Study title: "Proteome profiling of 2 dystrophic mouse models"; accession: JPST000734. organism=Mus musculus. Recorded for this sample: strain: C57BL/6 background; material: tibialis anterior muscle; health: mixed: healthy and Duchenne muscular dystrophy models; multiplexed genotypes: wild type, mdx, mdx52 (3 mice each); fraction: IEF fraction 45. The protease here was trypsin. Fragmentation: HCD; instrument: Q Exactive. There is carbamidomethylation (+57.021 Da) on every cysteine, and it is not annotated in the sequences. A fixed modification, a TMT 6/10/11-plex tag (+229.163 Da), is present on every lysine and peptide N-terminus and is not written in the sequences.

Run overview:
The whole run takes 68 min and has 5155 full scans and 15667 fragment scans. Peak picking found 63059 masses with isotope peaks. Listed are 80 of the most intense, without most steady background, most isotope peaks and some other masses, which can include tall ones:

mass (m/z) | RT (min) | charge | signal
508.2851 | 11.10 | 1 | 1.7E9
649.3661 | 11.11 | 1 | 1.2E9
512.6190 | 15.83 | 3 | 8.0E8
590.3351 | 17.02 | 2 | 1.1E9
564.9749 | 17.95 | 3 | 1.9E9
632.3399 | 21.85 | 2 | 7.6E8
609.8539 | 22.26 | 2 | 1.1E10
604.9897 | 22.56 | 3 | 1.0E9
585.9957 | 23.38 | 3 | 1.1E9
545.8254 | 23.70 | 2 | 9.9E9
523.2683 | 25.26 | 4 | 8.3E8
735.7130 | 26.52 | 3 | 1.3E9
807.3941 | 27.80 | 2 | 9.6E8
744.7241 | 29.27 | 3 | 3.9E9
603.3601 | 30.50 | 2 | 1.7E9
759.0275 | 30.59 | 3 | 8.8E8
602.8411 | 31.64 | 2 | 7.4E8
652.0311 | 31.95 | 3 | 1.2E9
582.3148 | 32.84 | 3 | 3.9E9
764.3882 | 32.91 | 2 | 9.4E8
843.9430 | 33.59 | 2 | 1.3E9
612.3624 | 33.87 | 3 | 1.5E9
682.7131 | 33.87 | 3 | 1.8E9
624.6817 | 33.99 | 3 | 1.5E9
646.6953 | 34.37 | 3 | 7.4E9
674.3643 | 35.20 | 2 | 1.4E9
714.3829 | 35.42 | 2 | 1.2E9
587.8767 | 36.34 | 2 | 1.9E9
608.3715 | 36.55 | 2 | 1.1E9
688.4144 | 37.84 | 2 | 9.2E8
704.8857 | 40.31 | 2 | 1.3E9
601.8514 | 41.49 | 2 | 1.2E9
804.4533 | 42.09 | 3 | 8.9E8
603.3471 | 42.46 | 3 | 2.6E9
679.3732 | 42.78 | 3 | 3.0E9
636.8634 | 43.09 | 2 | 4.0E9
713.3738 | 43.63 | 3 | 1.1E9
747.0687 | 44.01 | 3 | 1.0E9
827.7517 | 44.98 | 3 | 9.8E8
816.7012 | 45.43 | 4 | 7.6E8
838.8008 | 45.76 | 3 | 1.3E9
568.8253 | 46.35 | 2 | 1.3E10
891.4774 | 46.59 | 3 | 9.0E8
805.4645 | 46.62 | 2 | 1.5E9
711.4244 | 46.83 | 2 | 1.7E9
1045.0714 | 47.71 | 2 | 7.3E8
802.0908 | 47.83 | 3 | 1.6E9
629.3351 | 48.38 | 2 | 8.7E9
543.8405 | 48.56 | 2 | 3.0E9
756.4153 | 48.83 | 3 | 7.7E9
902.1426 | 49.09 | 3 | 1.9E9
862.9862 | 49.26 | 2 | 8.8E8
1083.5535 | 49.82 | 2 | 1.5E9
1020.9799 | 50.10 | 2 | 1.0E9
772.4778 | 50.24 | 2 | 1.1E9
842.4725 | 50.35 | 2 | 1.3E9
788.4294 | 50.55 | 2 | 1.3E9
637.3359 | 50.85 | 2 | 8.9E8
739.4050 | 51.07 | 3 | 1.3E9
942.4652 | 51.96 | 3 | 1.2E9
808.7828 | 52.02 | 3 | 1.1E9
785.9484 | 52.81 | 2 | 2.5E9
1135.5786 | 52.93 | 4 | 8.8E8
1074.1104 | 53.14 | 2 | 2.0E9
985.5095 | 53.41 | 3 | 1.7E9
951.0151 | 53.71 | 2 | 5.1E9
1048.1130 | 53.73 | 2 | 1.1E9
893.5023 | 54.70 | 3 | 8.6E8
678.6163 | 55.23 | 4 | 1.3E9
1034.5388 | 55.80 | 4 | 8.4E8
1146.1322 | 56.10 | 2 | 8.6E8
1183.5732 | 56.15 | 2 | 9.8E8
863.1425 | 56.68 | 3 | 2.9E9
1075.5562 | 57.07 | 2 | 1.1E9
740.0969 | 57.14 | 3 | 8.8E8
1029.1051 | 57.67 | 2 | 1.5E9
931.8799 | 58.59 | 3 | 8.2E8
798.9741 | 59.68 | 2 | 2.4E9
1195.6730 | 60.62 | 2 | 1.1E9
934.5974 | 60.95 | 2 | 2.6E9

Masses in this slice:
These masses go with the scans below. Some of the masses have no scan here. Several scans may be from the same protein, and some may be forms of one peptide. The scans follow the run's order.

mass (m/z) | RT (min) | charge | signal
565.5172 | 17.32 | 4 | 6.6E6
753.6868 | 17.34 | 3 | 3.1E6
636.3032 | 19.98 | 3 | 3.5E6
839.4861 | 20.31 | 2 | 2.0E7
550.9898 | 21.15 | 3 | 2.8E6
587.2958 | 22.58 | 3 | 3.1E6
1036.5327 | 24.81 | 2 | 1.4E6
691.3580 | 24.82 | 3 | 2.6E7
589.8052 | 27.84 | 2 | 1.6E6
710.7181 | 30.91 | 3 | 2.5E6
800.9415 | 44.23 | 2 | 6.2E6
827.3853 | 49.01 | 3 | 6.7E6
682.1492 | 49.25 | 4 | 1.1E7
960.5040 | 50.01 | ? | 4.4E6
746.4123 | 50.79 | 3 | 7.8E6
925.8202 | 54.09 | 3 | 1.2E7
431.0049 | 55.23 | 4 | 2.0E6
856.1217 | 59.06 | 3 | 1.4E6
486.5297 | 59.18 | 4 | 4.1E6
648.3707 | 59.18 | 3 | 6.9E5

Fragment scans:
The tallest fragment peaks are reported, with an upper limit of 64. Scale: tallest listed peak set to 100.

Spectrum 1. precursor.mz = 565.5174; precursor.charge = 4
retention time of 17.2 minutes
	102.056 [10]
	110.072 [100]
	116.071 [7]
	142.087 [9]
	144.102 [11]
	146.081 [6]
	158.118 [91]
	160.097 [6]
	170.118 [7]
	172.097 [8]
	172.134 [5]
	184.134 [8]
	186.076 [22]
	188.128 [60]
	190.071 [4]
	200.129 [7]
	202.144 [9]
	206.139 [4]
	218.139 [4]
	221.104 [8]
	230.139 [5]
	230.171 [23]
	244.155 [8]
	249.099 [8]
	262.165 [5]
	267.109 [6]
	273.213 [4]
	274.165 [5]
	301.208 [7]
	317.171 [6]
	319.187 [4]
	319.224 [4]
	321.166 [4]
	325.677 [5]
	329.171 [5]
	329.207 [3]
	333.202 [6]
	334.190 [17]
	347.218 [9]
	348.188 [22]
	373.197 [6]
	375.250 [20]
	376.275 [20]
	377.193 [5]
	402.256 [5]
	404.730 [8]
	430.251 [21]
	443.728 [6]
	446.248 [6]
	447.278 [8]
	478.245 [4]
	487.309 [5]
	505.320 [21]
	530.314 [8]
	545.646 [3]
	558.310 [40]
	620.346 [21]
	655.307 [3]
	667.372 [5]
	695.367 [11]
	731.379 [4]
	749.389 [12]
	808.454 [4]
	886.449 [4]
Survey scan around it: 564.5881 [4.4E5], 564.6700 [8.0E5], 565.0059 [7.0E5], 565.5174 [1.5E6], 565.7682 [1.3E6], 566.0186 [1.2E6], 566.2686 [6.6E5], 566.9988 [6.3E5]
Peak assignments:
* 376.28 = y1 +K
* 505.32 = y2 +E
* 620.35 = y3 +D
* 749.39 = y4 +E
* 886.45 = y5 +H
* 443.73 = y5^2+
* 301.21 = b1 +A
* 430.25 = b2 +E
* 558.31 = b3 +Q
* 695.37 = b4 +H
* 348.19 = b4^2+
* 808.45 = b5 +L
* 404.73 = b5^2+
* 478.25 = b6^2+ +M[Oxidation]
* 487.31 = y2-H2O
* 244.16 = y2-H2O^2+
* 731.38 = y4-H2O
* 273.21 = a1
* 402.26 = a2
* 530.31 = a3
* 667.37 = a4
* 249.10 = internal EH-H2O
* 267.11 = internal EH
* 102.06 = immonium E
* 110.07 = immonium H
* 230.17 = cleaved tag
Proposed peptide: AEQHLM[Oxidation]CEEHEDEK
How sure: 0.99

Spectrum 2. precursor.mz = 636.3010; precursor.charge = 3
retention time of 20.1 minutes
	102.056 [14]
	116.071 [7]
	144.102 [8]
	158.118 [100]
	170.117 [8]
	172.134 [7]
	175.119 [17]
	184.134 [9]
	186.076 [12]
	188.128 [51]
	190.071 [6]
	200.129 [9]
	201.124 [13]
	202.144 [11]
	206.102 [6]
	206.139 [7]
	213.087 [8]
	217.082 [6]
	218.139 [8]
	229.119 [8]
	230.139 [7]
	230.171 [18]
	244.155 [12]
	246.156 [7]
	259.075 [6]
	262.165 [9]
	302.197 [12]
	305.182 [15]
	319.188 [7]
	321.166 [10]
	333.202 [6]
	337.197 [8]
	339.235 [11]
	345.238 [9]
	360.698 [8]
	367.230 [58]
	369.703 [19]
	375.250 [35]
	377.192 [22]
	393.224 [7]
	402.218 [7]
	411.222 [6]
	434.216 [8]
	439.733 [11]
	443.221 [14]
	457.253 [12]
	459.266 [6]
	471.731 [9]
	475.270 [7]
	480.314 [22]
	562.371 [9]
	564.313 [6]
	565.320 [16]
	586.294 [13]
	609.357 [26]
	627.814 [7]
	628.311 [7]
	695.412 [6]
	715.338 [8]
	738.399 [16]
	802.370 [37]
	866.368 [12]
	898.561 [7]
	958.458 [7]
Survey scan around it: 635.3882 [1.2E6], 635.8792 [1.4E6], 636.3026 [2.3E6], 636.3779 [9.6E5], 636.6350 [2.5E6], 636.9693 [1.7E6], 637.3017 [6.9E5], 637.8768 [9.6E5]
Peak assignments:
* 175.12 = y1 +R
* 246.16 = y2 +A
* 866.37 = y7
* 367.23 = b1 +H
* 480.31 = b2 +L
* 609.36 = b3 +E
* 305.18 = b3^2+
* 738.40 = b4 +E
* 369.70 = b4^2+
* 443.22 = b5^2+ +M[Oxidation]
* 471.73 = b6^2+ +G
* 457.25 = y4-CH4SO
* 586.29 = y5-CH4SO
* 715.34 = y6-CH4SO
* 802.37 = y7-CH4SO
* 958.46 = y9-CH4SO
* 360.70 = b4-H2O^2+
* 434.22 = b5-H2O^2+
* 339.24 = a1
* 102.06 = immonium E
* 230.17 = cleaved tag
Proposed peptide: HLEEM[Oxidation]GVSEEM[Oxidation]QAR
How sure: 0.99

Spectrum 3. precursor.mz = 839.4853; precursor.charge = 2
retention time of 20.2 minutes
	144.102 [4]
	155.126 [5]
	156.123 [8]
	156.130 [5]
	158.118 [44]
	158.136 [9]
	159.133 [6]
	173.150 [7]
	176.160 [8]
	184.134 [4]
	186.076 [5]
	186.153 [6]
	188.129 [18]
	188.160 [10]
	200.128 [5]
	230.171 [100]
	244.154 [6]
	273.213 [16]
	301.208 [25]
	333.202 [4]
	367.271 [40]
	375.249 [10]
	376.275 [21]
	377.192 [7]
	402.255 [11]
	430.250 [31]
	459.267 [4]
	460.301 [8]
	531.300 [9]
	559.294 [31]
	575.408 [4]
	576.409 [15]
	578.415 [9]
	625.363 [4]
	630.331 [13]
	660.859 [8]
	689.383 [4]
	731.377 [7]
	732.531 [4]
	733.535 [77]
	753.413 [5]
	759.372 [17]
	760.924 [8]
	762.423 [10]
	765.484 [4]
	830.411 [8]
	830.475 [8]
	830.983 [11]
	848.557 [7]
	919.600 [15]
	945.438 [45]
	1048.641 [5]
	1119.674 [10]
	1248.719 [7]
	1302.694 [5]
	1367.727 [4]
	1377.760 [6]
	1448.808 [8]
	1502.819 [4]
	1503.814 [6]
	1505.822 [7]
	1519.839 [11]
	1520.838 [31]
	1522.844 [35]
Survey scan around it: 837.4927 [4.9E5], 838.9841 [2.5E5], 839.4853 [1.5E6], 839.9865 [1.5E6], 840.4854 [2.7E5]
Peak assignments: no assignments
Proposed peptide: no confident match

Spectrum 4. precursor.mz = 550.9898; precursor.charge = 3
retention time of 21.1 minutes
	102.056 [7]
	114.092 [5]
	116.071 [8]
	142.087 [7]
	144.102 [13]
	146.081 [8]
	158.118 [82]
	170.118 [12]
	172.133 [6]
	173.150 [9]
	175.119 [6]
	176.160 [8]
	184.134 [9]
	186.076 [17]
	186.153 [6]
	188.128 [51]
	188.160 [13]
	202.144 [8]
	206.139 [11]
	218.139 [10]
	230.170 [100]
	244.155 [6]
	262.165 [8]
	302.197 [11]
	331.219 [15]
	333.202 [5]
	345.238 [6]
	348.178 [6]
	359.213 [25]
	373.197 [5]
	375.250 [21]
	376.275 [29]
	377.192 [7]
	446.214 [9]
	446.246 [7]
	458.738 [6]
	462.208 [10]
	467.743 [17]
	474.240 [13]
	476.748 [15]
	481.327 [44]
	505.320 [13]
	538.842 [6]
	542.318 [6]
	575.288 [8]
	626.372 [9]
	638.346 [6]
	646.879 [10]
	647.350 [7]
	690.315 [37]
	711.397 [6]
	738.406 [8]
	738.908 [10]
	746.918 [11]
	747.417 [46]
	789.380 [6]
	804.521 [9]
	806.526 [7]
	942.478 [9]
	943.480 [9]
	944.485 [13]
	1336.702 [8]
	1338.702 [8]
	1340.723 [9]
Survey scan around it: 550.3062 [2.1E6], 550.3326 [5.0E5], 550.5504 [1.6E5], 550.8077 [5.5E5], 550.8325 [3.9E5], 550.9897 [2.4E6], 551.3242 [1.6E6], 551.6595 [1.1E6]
Peak assignments:
* 376.28 = y1 +K
* 505.32 = y2 +E
* 481.33 = y4^2+ +VK
* 538.84 = y5^2+ +D
* 646.88 = y7^2+ +SE
* 359.21 = b1 +E
* 446.25 = b2 +S
* 575.29 = b3 +E
* 690.32 = b4 +D
* 789.38 = b5 +V
* 638.35 = b7^2+ +KE
* 244.16 = y2-H2O^2+
* 331.22 = a1
* 102.06 = immonium E
* 230.17 = cleaved tag
Proposed peptide: ESEDVKEK
How sure: 0.99

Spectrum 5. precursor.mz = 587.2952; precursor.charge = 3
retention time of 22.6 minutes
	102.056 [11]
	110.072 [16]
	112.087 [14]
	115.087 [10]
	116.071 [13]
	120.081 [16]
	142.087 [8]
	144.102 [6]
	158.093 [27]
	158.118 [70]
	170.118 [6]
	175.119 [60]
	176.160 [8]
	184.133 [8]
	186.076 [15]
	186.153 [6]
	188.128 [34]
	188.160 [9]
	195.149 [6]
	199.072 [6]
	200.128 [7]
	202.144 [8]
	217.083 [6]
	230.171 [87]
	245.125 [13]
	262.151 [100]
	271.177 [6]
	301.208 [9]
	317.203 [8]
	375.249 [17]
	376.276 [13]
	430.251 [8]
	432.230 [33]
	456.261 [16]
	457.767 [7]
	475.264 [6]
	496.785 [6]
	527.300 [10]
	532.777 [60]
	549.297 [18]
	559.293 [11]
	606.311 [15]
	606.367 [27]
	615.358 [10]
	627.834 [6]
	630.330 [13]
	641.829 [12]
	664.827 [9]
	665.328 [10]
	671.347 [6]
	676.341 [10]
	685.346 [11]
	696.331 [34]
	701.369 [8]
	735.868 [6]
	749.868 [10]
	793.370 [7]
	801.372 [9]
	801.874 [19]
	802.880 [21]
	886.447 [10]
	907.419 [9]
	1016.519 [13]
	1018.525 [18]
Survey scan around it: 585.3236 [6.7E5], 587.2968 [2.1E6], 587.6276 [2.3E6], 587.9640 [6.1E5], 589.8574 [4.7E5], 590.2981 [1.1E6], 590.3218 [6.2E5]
Peak assignments:
* 175.12 = y1 +R
* 262.15 = y2 +S
* 696.33 = y6
* 664.83 = y9^2+ +CKD
* 317.20 = b1 +S
* 432.23 = b2 +D
* 475.26 = b4^2+ +CK
* 532.78 = b5^2+ +D
* 606.31 = b6^2+ +F
* 641.83 = b7^2+ +A
* 685.35 = b8^2+ +S
* 749.87 = b9^2+ +E
* 158.09 = y1-NH3
* 245.13 = y2-NH3
* 676.34 = b8-H2O^2+
* 102.06 = immonium E
* 112.09 = immonium R-NH3
* 120.08 = immonium F
* 230.17 = cleaved tag
* 665.33 = y9^2+ isotope
Proposed peptide: SDCKDFASESR
How sure: 0.99

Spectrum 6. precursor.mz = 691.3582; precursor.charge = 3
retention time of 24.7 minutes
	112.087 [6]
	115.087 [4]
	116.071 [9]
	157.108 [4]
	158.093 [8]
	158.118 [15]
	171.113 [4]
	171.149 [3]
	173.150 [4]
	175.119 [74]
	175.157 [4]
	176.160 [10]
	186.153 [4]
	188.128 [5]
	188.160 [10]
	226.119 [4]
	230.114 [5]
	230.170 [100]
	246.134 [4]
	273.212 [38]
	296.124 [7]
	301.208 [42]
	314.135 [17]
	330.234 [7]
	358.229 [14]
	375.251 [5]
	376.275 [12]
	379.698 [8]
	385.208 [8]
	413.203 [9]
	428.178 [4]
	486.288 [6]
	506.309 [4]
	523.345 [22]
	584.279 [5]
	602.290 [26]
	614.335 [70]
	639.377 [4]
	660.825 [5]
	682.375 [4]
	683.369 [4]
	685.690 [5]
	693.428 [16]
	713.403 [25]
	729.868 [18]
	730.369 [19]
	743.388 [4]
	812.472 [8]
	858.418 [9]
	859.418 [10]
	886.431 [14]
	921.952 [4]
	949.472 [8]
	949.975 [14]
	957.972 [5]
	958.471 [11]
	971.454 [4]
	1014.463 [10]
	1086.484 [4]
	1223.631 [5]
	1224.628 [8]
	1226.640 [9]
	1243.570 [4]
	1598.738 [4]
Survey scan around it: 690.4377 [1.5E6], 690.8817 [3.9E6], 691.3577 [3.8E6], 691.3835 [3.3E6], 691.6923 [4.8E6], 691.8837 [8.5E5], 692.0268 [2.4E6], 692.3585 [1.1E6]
Peak assignments:
* 175.12 = y1 +R
* 602.29 = y5
* 379.70 = y6^2+ +R
* 729.87 = y13^2+
* 886.43 = y16^2+ +PTD
* 301.21 = b1 +A
* 614.34 = b4 +PTD
* 713.40 = b5 +V
* 812.47 = b6 +V
* 949.47 = b16^2+
* 157.11 = y1-H2O
* 158.09 = y1-NH3
* 584.28 = y5-H2O
* 1014.46 = y9-NH3
* 1243.57 = y11-NH3
* 273.21 = a1
* 226.12 = internal PQ
* 230.11 = internal TQ
* 296.12 = internal PTD-H2O
* 314.14 = internal PTD
* 413.20 = internal PTDV
* 428.18 = internal PQSD
* 112.09 = immonium R-NH3
* 230.17 = cleaved tag
* 730.37 = y13^2+ isotope
* 949.98 = b16^2+ isotope
Proposed peptide: APTDVVTQGSERPQSDR
How sure: 0.90

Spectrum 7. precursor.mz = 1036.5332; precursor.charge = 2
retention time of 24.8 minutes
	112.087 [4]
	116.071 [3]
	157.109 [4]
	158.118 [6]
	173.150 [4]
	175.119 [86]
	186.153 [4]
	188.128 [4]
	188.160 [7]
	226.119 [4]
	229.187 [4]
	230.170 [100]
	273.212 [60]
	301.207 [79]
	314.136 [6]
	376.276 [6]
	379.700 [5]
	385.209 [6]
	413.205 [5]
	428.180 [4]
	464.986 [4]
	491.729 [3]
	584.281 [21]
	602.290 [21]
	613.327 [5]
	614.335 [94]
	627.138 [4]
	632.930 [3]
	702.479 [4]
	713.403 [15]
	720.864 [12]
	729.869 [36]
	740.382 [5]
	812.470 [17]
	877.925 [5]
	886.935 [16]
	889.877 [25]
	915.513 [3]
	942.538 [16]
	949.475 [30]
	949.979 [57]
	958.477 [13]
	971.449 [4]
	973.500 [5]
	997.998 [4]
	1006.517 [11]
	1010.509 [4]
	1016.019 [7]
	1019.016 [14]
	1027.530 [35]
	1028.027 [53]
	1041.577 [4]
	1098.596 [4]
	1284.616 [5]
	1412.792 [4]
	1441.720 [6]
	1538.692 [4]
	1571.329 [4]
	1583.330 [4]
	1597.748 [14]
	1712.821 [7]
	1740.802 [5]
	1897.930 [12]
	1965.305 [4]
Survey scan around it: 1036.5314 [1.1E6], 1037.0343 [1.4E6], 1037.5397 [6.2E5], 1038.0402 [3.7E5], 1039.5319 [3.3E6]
The same neutral mass as scan 6, in a different charge state and at about the same time. The peaks in common include scan 6's b1, b4, b5, b6, b16^2+, y1, y5 and y13^2+.
Peak assignments:
* 175.12 = y1 +R
* 602.29 = y5
* 729.87 = y13^2+
* 301.21 = b1 +A
* 614.34 = b4 +PTD
* 713.40 = b5 +V
* 812.47 = b6 +V
* 1041.58 = b8 +TQ
* 1098.60 = b9 +G
* 1897.93 = b16
* 949.48 = b16^2+
* 157.11 = y1-H2O
* 584.28 = y5-H2O
* 740.38 = y6-H2O
* 720.86 = y13-H2O^2+
* 877.93 = y16-NH3^2+
* 273.21 = a1
* 1027.53 = precursor-H2O^2+
* 1028.03 = precursor-NH3^2+
* 226.12 = internal PQ
* 314.14 = internal PTD
* 413.21 = internal PTDV
* 428.18 = internal PQSD
* 112.09 = immonium R-NH3
* 230.17 = cleaved tag
* 949.98 = b16^2+ isotope
Proposed peptide: APTDVVTQGSERPQSDR
How sure: 0.99

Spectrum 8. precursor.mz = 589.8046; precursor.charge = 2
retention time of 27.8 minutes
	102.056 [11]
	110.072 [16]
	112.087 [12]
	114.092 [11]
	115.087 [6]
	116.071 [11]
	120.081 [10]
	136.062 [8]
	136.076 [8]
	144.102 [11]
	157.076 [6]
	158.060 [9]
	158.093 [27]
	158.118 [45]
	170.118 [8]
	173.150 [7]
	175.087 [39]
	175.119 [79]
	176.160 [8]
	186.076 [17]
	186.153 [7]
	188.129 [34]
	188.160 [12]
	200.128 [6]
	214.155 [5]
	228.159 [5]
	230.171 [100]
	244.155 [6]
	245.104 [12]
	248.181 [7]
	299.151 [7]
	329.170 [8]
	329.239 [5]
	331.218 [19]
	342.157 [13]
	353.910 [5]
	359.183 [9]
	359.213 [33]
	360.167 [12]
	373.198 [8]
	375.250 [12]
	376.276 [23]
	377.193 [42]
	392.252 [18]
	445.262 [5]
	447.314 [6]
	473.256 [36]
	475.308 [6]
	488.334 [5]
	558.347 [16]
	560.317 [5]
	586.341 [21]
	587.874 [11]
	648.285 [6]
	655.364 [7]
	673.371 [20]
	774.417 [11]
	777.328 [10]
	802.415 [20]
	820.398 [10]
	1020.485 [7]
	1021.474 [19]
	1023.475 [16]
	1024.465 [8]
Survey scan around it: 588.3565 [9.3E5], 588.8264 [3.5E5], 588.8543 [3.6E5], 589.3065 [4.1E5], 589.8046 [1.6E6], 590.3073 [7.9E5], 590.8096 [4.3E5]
Peak assignments:
* 175.12 = y1 +R
* 377.19 = y2 +W[Oxidation]
* 820.40 = y6
* 359.21 = b1 +E
* 473.26 = b2 +N
* 586.34 = b3 +I
* 673.37 = b4 +S
* 802.42 = b5 +E
* 158.09 = y1-NH3
* 359.18 = y2-H2O
* 360.17 = y2-NH3
* 655.36 = b4-H2O
* 331.22 = a1
* 445.26 = a2
* 558.35 = a3
* 774.42 = a5
* 102.06 = immonium E
* 112.09 = immonium R-NH3
* 230.17 = cleaved tag
Proposed peptide: ENISEW[Oxidation]R
How sure: 0.90

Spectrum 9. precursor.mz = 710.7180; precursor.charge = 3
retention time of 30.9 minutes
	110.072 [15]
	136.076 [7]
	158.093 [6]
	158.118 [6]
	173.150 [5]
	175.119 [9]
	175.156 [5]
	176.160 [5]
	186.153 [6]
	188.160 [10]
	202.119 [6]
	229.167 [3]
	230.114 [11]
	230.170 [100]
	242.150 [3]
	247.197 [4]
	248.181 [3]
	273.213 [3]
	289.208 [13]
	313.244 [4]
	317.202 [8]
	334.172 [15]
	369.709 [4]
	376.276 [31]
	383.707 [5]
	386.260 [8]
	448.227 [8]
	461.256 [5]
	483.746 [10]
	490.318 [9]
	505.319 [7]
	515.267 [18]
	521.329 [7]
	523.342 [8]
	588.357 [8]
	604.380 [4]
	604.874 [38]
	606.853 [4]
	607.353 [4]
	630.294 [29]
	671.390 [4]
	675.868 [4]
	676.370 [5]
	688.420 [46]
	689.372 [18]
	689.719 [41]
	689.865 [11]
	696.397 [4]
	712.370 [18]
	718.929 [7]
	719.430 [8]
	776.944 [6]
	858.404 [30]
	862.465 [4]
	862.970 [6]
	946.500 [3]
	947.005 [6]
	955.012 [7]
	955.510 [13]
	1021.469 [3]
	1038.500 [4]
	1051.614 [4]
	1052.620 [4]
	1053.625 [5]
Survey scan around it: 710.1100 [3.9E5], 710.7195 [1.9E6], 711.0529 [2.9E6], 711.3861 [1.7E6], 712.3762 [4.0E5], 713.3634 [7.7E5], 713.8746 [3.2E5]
Peak assignments:
* 376.28 = y1 +K
* 490.32 = y2 +N
* 688.42 = y4 +PT
* 523.34 = y5^2+ +K
* 604.87 = y6^2+ +Y
* 718.93 = y8^2+ +ID
* 317.20 = b1 +S
* 671.39 = y4-NH3
* 515.27 = b3-CH4SO
* 630.29 = b4-CH4SO
* 858.40 = b6-CH4SO
* 1021.47 = b7-CH4SO
* 289.21 = a1
* 719.43 = internal YKPT
* 136.08 = immonium Y
* 230.17 = cleaved tag
Proposed peptide: SM[Oxidation]DDIDYKPTNK
How sure: 0.99

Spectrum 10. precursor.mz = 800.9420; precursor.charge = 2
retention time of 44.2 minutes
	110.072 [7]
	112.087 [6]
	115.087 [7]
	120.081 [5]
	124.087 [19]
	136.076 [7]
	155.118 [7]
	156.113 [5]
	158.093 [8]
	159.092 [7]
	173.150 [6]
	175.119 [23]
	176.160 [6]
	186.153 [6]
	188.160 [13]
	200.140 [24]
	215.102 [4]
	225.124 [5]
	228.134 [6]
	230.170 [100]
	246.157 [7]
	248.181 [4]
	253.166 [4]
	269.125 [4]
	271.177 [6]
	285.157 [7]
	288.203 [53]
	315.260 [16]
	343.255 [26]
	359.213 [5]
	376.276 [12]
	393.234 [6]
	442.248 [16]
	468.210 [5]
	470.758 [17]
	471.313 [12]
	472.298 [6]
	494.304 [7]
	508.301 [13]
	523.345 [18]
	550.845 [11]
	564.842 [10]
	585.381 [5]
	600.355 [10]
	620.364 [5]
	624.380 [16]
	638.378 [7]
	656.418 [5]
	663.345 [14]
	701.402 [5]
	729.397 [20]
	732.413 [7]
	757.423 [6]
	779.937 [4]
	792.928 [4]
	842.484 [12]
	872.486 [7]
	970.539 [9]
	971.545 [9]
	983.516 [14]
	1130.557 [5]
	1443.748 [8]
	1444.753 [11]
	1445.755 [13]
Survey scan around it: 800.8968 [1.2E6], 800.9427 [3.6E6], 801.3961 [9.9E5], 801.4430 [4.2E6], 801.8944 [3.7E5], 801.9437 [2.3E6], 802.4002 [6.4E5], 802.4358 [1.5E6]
Peak assignments:
* 175.12 = y1 +R
* 343.26 = b1 +L
* 471.31 = b2 +Q
* 600.36 = b3 +Q[Deamidated]
* 970.54 = b7
* 158.09 = y1-NH3
* 983.52 = y9-H2O
* 315.26 = a1
* 112.09 = immonium R-NH3
* 230.17 = cleaved tag
* 971.55 = b7 isotope
Proposed peptide: LQQ[Deamidated]AVAELEVDR
How sure: 0.60
Competing matches: LQ[Deamidated]QAVAELEVDR [0.05]
Localization is not certain.

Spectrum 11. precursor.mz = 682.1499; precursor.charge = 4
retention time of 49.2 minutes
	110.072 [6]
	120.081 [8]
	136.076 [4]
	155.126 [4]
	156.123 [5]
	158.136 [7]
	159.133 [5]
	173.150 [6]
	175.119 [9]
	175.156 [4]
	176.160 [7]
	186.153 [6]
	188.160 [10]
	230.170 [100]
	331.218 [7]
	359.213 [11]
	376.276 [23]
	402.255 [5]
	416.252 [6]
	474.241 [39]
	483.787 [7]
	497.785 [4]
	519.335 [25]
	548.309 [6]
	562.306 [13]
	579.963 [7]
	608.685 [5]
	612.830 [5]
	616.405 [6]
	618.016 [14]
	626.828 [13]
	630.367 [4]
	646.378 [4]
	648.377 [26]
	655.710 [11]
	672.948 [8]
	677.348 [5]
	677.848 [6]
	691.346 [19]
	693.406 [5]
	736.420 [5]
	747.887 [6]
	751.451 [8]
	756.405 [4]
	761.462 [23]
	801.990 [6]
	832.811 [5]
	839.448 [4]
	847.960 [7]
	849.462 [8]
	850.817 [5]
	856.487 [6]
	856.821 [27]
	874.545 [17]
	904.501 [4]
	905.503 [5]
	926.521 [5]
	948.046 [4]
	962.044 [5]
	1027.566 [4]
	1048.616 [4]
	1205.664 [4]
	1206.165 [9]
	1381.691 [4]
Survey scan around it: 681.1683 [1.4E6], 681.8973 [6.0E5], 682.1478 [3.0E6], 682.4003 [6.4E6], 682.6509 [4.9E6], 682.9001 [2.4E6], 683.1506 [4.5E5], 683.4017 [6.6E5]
Peak assignments:
* 376.28 = y1 +K
* 519.34 = y2 +E[Methyl]
* 648.38 = y3 +E
* 761.46 = y4 +L
* 874.55 = y5 +L
* 616.41 = y6^2+ +K
* 672.95 = y7^2+ +I
* 801.99 = y9^2+ +EE
* 948.05 = y11^2+ +YE
* 751.45 = y12^3+ +K
* 359.21 = b1 +E
* 474.24 = b2 +D
* 416.25 = b3^2+ +K
* 497.79 = b4^2+ +Y
* 562.31 = b5^2+ +E
* 626.83 = b6^2+ +E
* 1381.69 = b7 +E
* 691.35 = b7^2+
* 747.89 = b8^2+ +I
* 926.52 = b9^2+ +K
* 618.02 = b9^3+
* 655.71 = b10^3+ +L
* 693.41 = b11^3+ +L
* 736.42 = b12^3+ +E
* 630.37 = y3-H2O
* 331.22 = a1
* 136.08 = immonium Y
* 230.17 = cleaved tag
Proposed peptide: EDKYEEEIKLLEE[Methyl]K
How sure: 0.90

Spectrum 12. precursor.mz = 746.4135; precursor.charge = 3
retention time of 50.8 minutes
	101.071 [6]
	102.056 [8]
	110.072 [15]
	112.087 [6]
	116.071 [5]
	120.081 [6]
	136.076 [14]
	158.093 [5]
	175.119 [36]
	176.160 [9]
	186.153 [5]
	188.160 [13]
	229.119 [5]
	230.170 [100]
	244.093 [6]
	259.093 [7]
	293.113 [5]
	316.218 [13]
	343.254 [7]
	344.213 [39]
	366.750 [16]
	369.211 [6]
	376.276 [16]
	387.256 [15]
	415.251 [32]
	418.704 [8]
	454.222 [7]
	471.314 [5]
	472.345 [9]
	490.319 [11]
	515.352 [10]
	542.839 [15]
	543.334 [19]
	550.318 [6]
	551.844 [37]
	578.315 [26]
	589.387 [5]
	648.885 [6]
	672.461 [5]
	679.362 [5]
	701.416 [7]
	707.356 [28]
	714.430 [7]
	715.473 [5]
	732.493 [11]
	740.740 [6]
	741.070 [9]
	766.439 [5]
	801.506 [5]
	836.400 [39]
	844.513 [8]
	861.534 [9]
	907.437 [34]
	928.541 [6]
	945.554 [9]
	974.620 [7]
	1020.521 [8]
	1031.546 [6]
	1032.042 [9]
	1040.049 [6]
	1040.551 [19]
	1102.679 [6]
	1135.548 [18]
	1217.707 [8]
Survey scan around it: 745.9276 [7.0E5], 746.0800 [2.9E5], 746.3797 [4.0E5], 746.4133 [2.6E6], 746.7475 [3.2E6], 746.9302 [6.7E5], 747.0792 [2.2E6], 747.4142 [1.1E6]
Peak assignments:
* 175.12 = y1 +R
* 732.49 = y4 +TVK
* 366.75 = y4^2+
* 861.53 = y5 +E
* 974.62 = y6 +L
* 1102.68 = y7 +Q
* 551.84 = y7^2+
* 1217.71 = y8 +D
* 701.42 = y10^2+ +AL
* 344.21 = b1 +N
* 415.25 = b2 +A
* 578.32 = b3 +Y
* 707.36 = b4 +E
* 836.40 = b5 +E
* 907.44 = b6 +A
* 1020.52 = b7 +L
* 1135.55 = b8 +D
* 158.09 = y1-NH3
* 515.35 = y2-NH3
* 715.47 = y4-NH3
* 844.51 = y5-NH3
* 542.84 = y7-H2O^2+
* 543.33 = y7-NH3^2+
* 316.22 = a1
* 387.26 = a2
* 550.32 = a3
* 679.36 = a4
* 740.74 = precursor-NH3^3+
* 229.12 = internal LD
* 244.09 = internal DQ
* 259.09 = internal EE
* 293.11 = internal YE
* 101.07 = immonium Q
* 102.06 = immonium E
* 112.09 = immonium R-NH3
* 136.08 = immonium Y
* 230.17 = cleaved tag
* 741.07 = precursor-NH3^3+ isotope
Proposed peptide: NAYEEALDQLETVKR
How sure: 0.99

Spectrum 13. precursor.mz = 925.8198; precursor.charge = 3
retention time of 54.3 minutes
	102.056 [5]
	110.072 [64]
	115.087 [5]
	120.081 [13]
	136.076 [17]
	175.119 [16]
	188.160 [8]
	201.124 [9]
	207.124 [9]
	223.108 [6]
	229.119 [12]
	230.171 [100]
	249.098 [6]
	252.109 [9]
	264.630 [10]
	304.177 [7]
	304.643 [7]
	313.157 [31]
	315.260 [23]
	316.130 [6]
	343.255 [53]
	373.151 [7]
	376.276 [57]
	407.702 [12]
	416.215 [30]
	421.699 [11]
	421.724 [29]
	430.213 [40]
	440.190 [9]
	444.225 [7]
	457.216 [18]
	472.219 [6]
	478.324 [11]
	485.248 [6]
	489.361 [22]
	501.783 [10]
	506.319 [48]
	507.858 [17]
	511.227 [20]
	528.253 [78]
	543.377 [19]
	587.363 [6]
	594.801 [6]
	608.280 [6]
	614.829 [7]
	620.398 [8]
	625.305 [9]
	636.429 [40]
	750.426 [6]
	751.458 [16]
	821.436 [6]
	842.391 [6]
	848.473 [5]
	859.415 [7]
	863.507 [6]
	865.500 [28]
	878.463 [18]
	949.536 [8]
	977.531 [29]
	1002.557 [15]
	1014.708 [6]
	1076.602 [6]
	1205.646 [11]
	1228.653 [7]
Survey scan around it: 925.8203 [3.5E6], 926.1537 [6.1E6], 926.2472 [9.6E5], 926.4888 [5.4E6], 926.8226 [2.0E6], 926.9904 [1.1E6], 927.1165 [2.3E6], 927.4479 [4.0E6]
Peak assignments:
* 376.28 = y1 +K
* 489.36 = y2 +L
* 636.43 = y3 +F
* 751.46 = y4 +D
* 865.50 = y5 +N
* 1002.56 = y6 +H
* 501.78 = y6^2+
* 1228.65 = y8 +PE
* 614.83 = y8^2+
* 343.26 = b1 +L
* 506.32 = b2 +Y
* 821.44 = b4 +PW[Dioxidation]
* 878.46 = b5 +G
* 977.53 = b6 +V
* 1076.60 = b7 +V
* 1205.65 = b8 +E
* 848.47 = y5-NH3
* 315.26 = a1
* 478.32 = a2
* 949.54 = a6
* 201.12 = internal VE-CO
* 229.12 = internal VE
* 252.11 = internal HN
* 316.13 = internal PW[Dioxidation]
* 373.15 = internal PW[Dioxidation]G
* 472.22 = internal PW[Dioxidation]GV
* 102.06 = immonium E
* 110.07 = immonium H
* 120.08 = immonium F
* 136.08 = immonium Y
* 230.17 = cleaved tag
Proposed peptide: LYPW[Dioxidation]GVVEVENPEHNDFLK
How sure: 0.90

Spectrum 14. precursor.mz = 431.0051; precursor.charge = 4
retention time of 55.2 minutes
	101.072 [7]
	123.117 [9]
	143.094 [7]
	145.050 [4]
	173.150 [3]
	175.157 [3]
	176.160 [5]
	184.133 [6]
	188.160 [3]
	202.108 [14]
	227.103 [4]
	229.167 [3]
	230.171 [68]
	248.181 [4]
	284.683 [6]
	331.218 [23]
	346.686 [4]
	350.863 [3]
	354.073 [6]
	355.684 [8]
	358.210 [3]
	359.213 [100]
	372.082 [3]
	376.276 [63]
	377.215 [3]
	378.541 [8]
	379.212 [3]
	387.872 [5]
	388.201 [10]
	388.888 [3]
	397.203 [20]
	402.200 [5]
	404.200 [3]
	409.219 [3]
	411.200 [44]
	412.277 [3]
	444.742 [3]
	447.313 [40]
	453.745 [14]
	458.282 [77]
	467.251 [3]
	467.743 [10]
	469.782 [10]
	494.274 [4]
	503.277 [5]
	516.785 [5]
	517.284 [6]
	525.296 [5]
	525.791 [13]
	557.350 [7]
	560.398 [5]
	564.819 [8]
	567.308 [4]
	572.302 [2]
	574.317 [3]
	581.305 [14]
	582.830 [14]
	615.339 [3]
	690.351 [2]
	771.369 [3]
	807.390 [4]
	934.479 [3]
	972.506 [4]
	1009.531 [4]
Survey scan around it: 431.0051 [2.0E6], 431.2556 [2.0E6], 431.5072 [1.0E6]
Peak assignments:
* 376.28 = y1 +K
* 447.31 = y2 +A
* 560.40 = y3 +L
* 582.83 = y8^2+
* 359.21 = b1 +E
* 458.28 = b2 +V
* 557.35 = b3 +V
* 934.48 = b6 +PE[Cation:Ca]L
* 525.30 = y7-H2O^2+
* 525.79 = y7-NH3^2+
* 574.32 = y8-NH3^2+
* 331.22 = a1
* 101.07 = immonium Q
* 230.17 = cleaved tag
Proposed peptide: EVVPELVQLAK + a calcium ion in place of two protons (+37.947 Da) (site open)
How sure: 0.90

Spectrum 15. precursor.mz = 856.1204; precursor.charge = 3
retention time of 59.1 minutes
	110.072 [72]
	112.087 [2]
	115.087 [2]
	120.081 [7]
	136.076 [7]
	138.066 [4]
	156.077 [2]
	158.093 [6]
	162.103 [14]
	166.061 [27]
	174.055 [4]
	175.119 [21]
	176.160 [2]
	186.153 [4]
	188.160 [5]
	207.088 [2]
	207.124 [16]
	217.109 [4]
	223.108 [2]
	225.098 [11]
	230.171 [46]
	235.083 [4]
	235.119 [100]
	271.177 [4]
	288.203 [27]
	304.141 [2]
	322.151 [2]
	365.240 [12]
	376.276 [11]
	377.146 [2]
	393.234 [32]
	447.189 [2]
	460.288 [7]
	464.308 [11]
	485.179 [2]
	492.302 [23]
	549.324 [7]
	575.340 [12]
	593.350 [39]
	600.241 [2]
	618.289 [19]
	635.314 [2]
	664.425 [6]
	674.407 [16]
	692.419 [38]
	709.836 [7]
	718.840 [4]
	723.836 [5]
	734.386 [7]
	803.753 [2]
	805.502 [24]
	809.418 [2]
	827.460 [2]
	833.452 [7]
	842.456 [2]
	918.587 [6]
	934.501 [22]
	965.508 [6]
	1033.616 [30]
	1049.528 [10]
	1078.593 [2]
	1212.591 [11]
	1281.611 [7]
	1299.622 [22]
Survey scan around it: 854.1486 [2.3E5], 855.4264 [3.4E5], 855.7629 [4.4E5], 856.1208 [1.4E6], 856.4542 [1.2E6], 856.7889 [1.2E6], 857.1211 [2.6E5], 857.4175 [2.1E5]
Peak assignments:
* 175.12 = y1 +R
* 288.20 = y2 +L
* 635.31 = y4 +W[Dioxidation]E
* 734.39 = y5 +V
* 833.45 = y6 +V
* 934.50 = y7 +T
* 1049.53 = y8 +D
* 1212.59 = y9 +Y
* 1299.62 = y10 +S
* 718.84 = y11^2+ +H
* 393.23 = b1 +Y
* 492.30 = b2 +V
* 593.35 = b3 +T
* 692.42 = b4 +V
* 805.50 = b5 +L
* 918.59 = b6 +L
* 1033.62 = b7 +D
* 158.09 = y1-NH3
* 271.18 = y2-NH3
* 618.29 = y4-NH3
* 1281.61 = y10-H2O
* 709.84 = y11-H2O^2+
* 575.34 = b3-H2O
* 674.41 = b4-H2O
* 365.24 = a1
* 464.31 = a2
* 664.43 = a4
* 207.09 = internal HS-H2O
* 207.12 = internal PH-CO
* 225.10 = internal HS
* 235.12 = internal PH
* 304.14 = internal PHS-H2O
* 322.15 = internal PHS
* 447.19 = internal VW[Dioxidation]E
* 600.24 = internal PHSYD
* 110.07 = immonium H
* 112.09 = immonium R-NH3
* 136.08 = immonium Y
* 230.17 = cleaved tag
Proposed peptide: YVTVLLDPHSYDTVVW[Dioxidation]ELR
How sure: 0.90

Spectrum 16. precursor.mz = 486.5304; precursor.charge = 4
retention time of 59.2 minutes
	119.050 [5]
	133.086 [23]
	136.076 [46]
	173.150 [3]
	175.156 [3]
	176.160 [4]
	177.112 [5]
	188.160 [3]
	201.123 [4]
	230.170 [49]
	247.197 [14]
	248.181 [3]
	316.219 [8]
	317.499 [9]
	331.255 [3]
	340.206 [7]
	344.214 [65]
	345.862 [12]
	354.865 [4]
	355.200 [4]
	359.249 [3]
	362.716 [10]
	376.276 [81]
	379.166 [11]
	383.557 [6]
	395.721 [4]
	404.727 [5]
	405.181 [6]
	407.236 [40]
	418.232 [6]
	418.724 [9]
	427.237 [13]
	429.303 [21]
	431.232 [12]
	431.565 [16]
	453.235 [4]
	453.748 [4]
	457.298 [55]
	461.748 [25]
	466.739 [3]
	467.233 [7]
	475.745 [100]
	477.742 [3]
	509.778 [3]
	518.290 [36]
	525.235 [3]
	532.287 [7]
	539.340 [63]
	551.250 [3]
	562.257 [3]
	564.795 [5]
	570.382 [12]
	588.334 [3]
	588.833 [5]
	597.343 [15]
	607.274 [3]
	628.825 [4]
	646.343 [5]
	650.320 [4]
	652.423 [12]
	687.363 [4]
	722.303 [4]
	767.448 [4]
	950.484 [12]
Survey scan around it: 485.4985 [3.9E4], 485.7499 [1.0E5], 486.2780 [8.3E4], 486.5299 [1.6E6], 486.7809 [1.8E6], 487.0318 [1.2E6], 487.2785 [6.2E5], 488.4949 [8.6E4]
Peak assignments:
* 376.28 = y1 +K
* 539.34 = y2 +Y
* 652.42 = y3 +I
* 767.45 = y4 +D
* 687.36 = y9^2+
* 344.21 = b1 +N
* 457.30 = b2 +L
* 570.38 = b3 +L
* 950.48 = b6 +VE[Cation:Ca]N
* 359.25 = y1-NH3
* 628.83 = y8-H2O^2+
* 316.22 = a1
* 429.30 = a2
* 136.08 = immonium Y
* 230.17 = cleaved tag
Proposed peptide: NLLVENIIDIYK and a calcium ion in place of two protons (+37.947 Da), position not fixed by the fragments
How sure: 0.90

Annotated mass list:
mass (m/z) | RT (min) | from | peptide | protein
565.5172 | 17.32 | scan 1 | AEQHLM[Oxidation]CEEHEDEK | Trim54
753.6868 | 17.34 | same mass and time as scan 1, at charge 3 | AEQHLM[Oxidation]CEEHEDEK | Trim54
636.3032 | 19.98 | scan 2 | HLEEM[Oxidation]GVSEEM[Oxidation]QAR | Ptgis
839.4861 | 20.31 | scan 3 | no label | -
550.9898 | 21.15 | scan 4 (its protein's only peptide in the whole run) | ESEDVKEK | Akap12 (rests on one peptide)
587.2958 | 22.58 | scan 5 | SDCKDFASESR | Trap1
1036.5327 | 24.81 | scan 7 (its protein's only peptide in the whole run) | APTDVVTQGSERPQSDR | Alpk3 (rests on one peptide)
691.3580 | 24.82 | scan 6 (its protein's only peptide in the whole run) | APTDVVTQGSERPQSDR | Alpk3 (rests on one peptide)
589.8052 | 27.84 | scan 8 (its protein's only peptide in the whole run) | ENISEW[Oxidation]R | Prps1 (rests on one peptide)
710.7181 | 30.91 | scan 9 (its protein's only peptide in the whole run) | SM[Oxidation]DDIDYKPTNK | Dennd1b (rests on one peptide)
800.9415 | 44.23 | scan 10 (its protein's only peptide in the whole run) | LQQ[Deamidated]AVAELEVDR (uncertain) | Cep250, if the peptide is right (rests on one peptide)
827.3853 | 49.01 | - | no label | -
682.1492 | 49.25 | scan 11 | EDKYEEEIKLLEE[Methyl]K | Tpm2
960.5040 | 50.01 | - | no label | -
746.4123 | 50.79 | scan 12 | NAYEEALDQLETVKR | Myh3
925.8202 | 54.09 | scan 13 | LYPW[Dioxidation]GVVEVENPEHNDFLK | Septin2
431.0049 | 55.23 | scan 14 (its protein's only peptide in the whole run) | EVVPELVQLAK plus a calcium ion in place of two protons (+37.947 Da), site not determined | Unc45b (rests on one peptide)
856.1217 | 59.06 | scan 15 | YVTVLLDPHSYDTVVW[Dioxidation]ELR | Ptgis
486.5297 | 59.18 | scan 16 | NLLVENIIDIYK + a calcium ion in place of two protons (+37.947 Da) (site open) | Trim54 (or a close relative)
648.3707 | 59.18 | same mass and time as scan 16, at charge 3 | NLLVENIIDIYK and a calcium ion in place of two protons (+37.947 Da), position not fixed by the fragments | Trim54 (or a close relative)

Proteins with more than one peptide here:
- Scans 1 and 16: 2 peptides of Tripartite motif-containing protein 54 (Trim54, Q9ERP3). These scans cover residues 98-109 and 120-133 of its 366 residues. 1 of the peptides could also come from a close relative.
- Scans 2 and 15: 2 peptides of Prostacyclin synthase (Ptgis, O35074). These scans cover residues 74-92 and 263-276 of its 501 residues.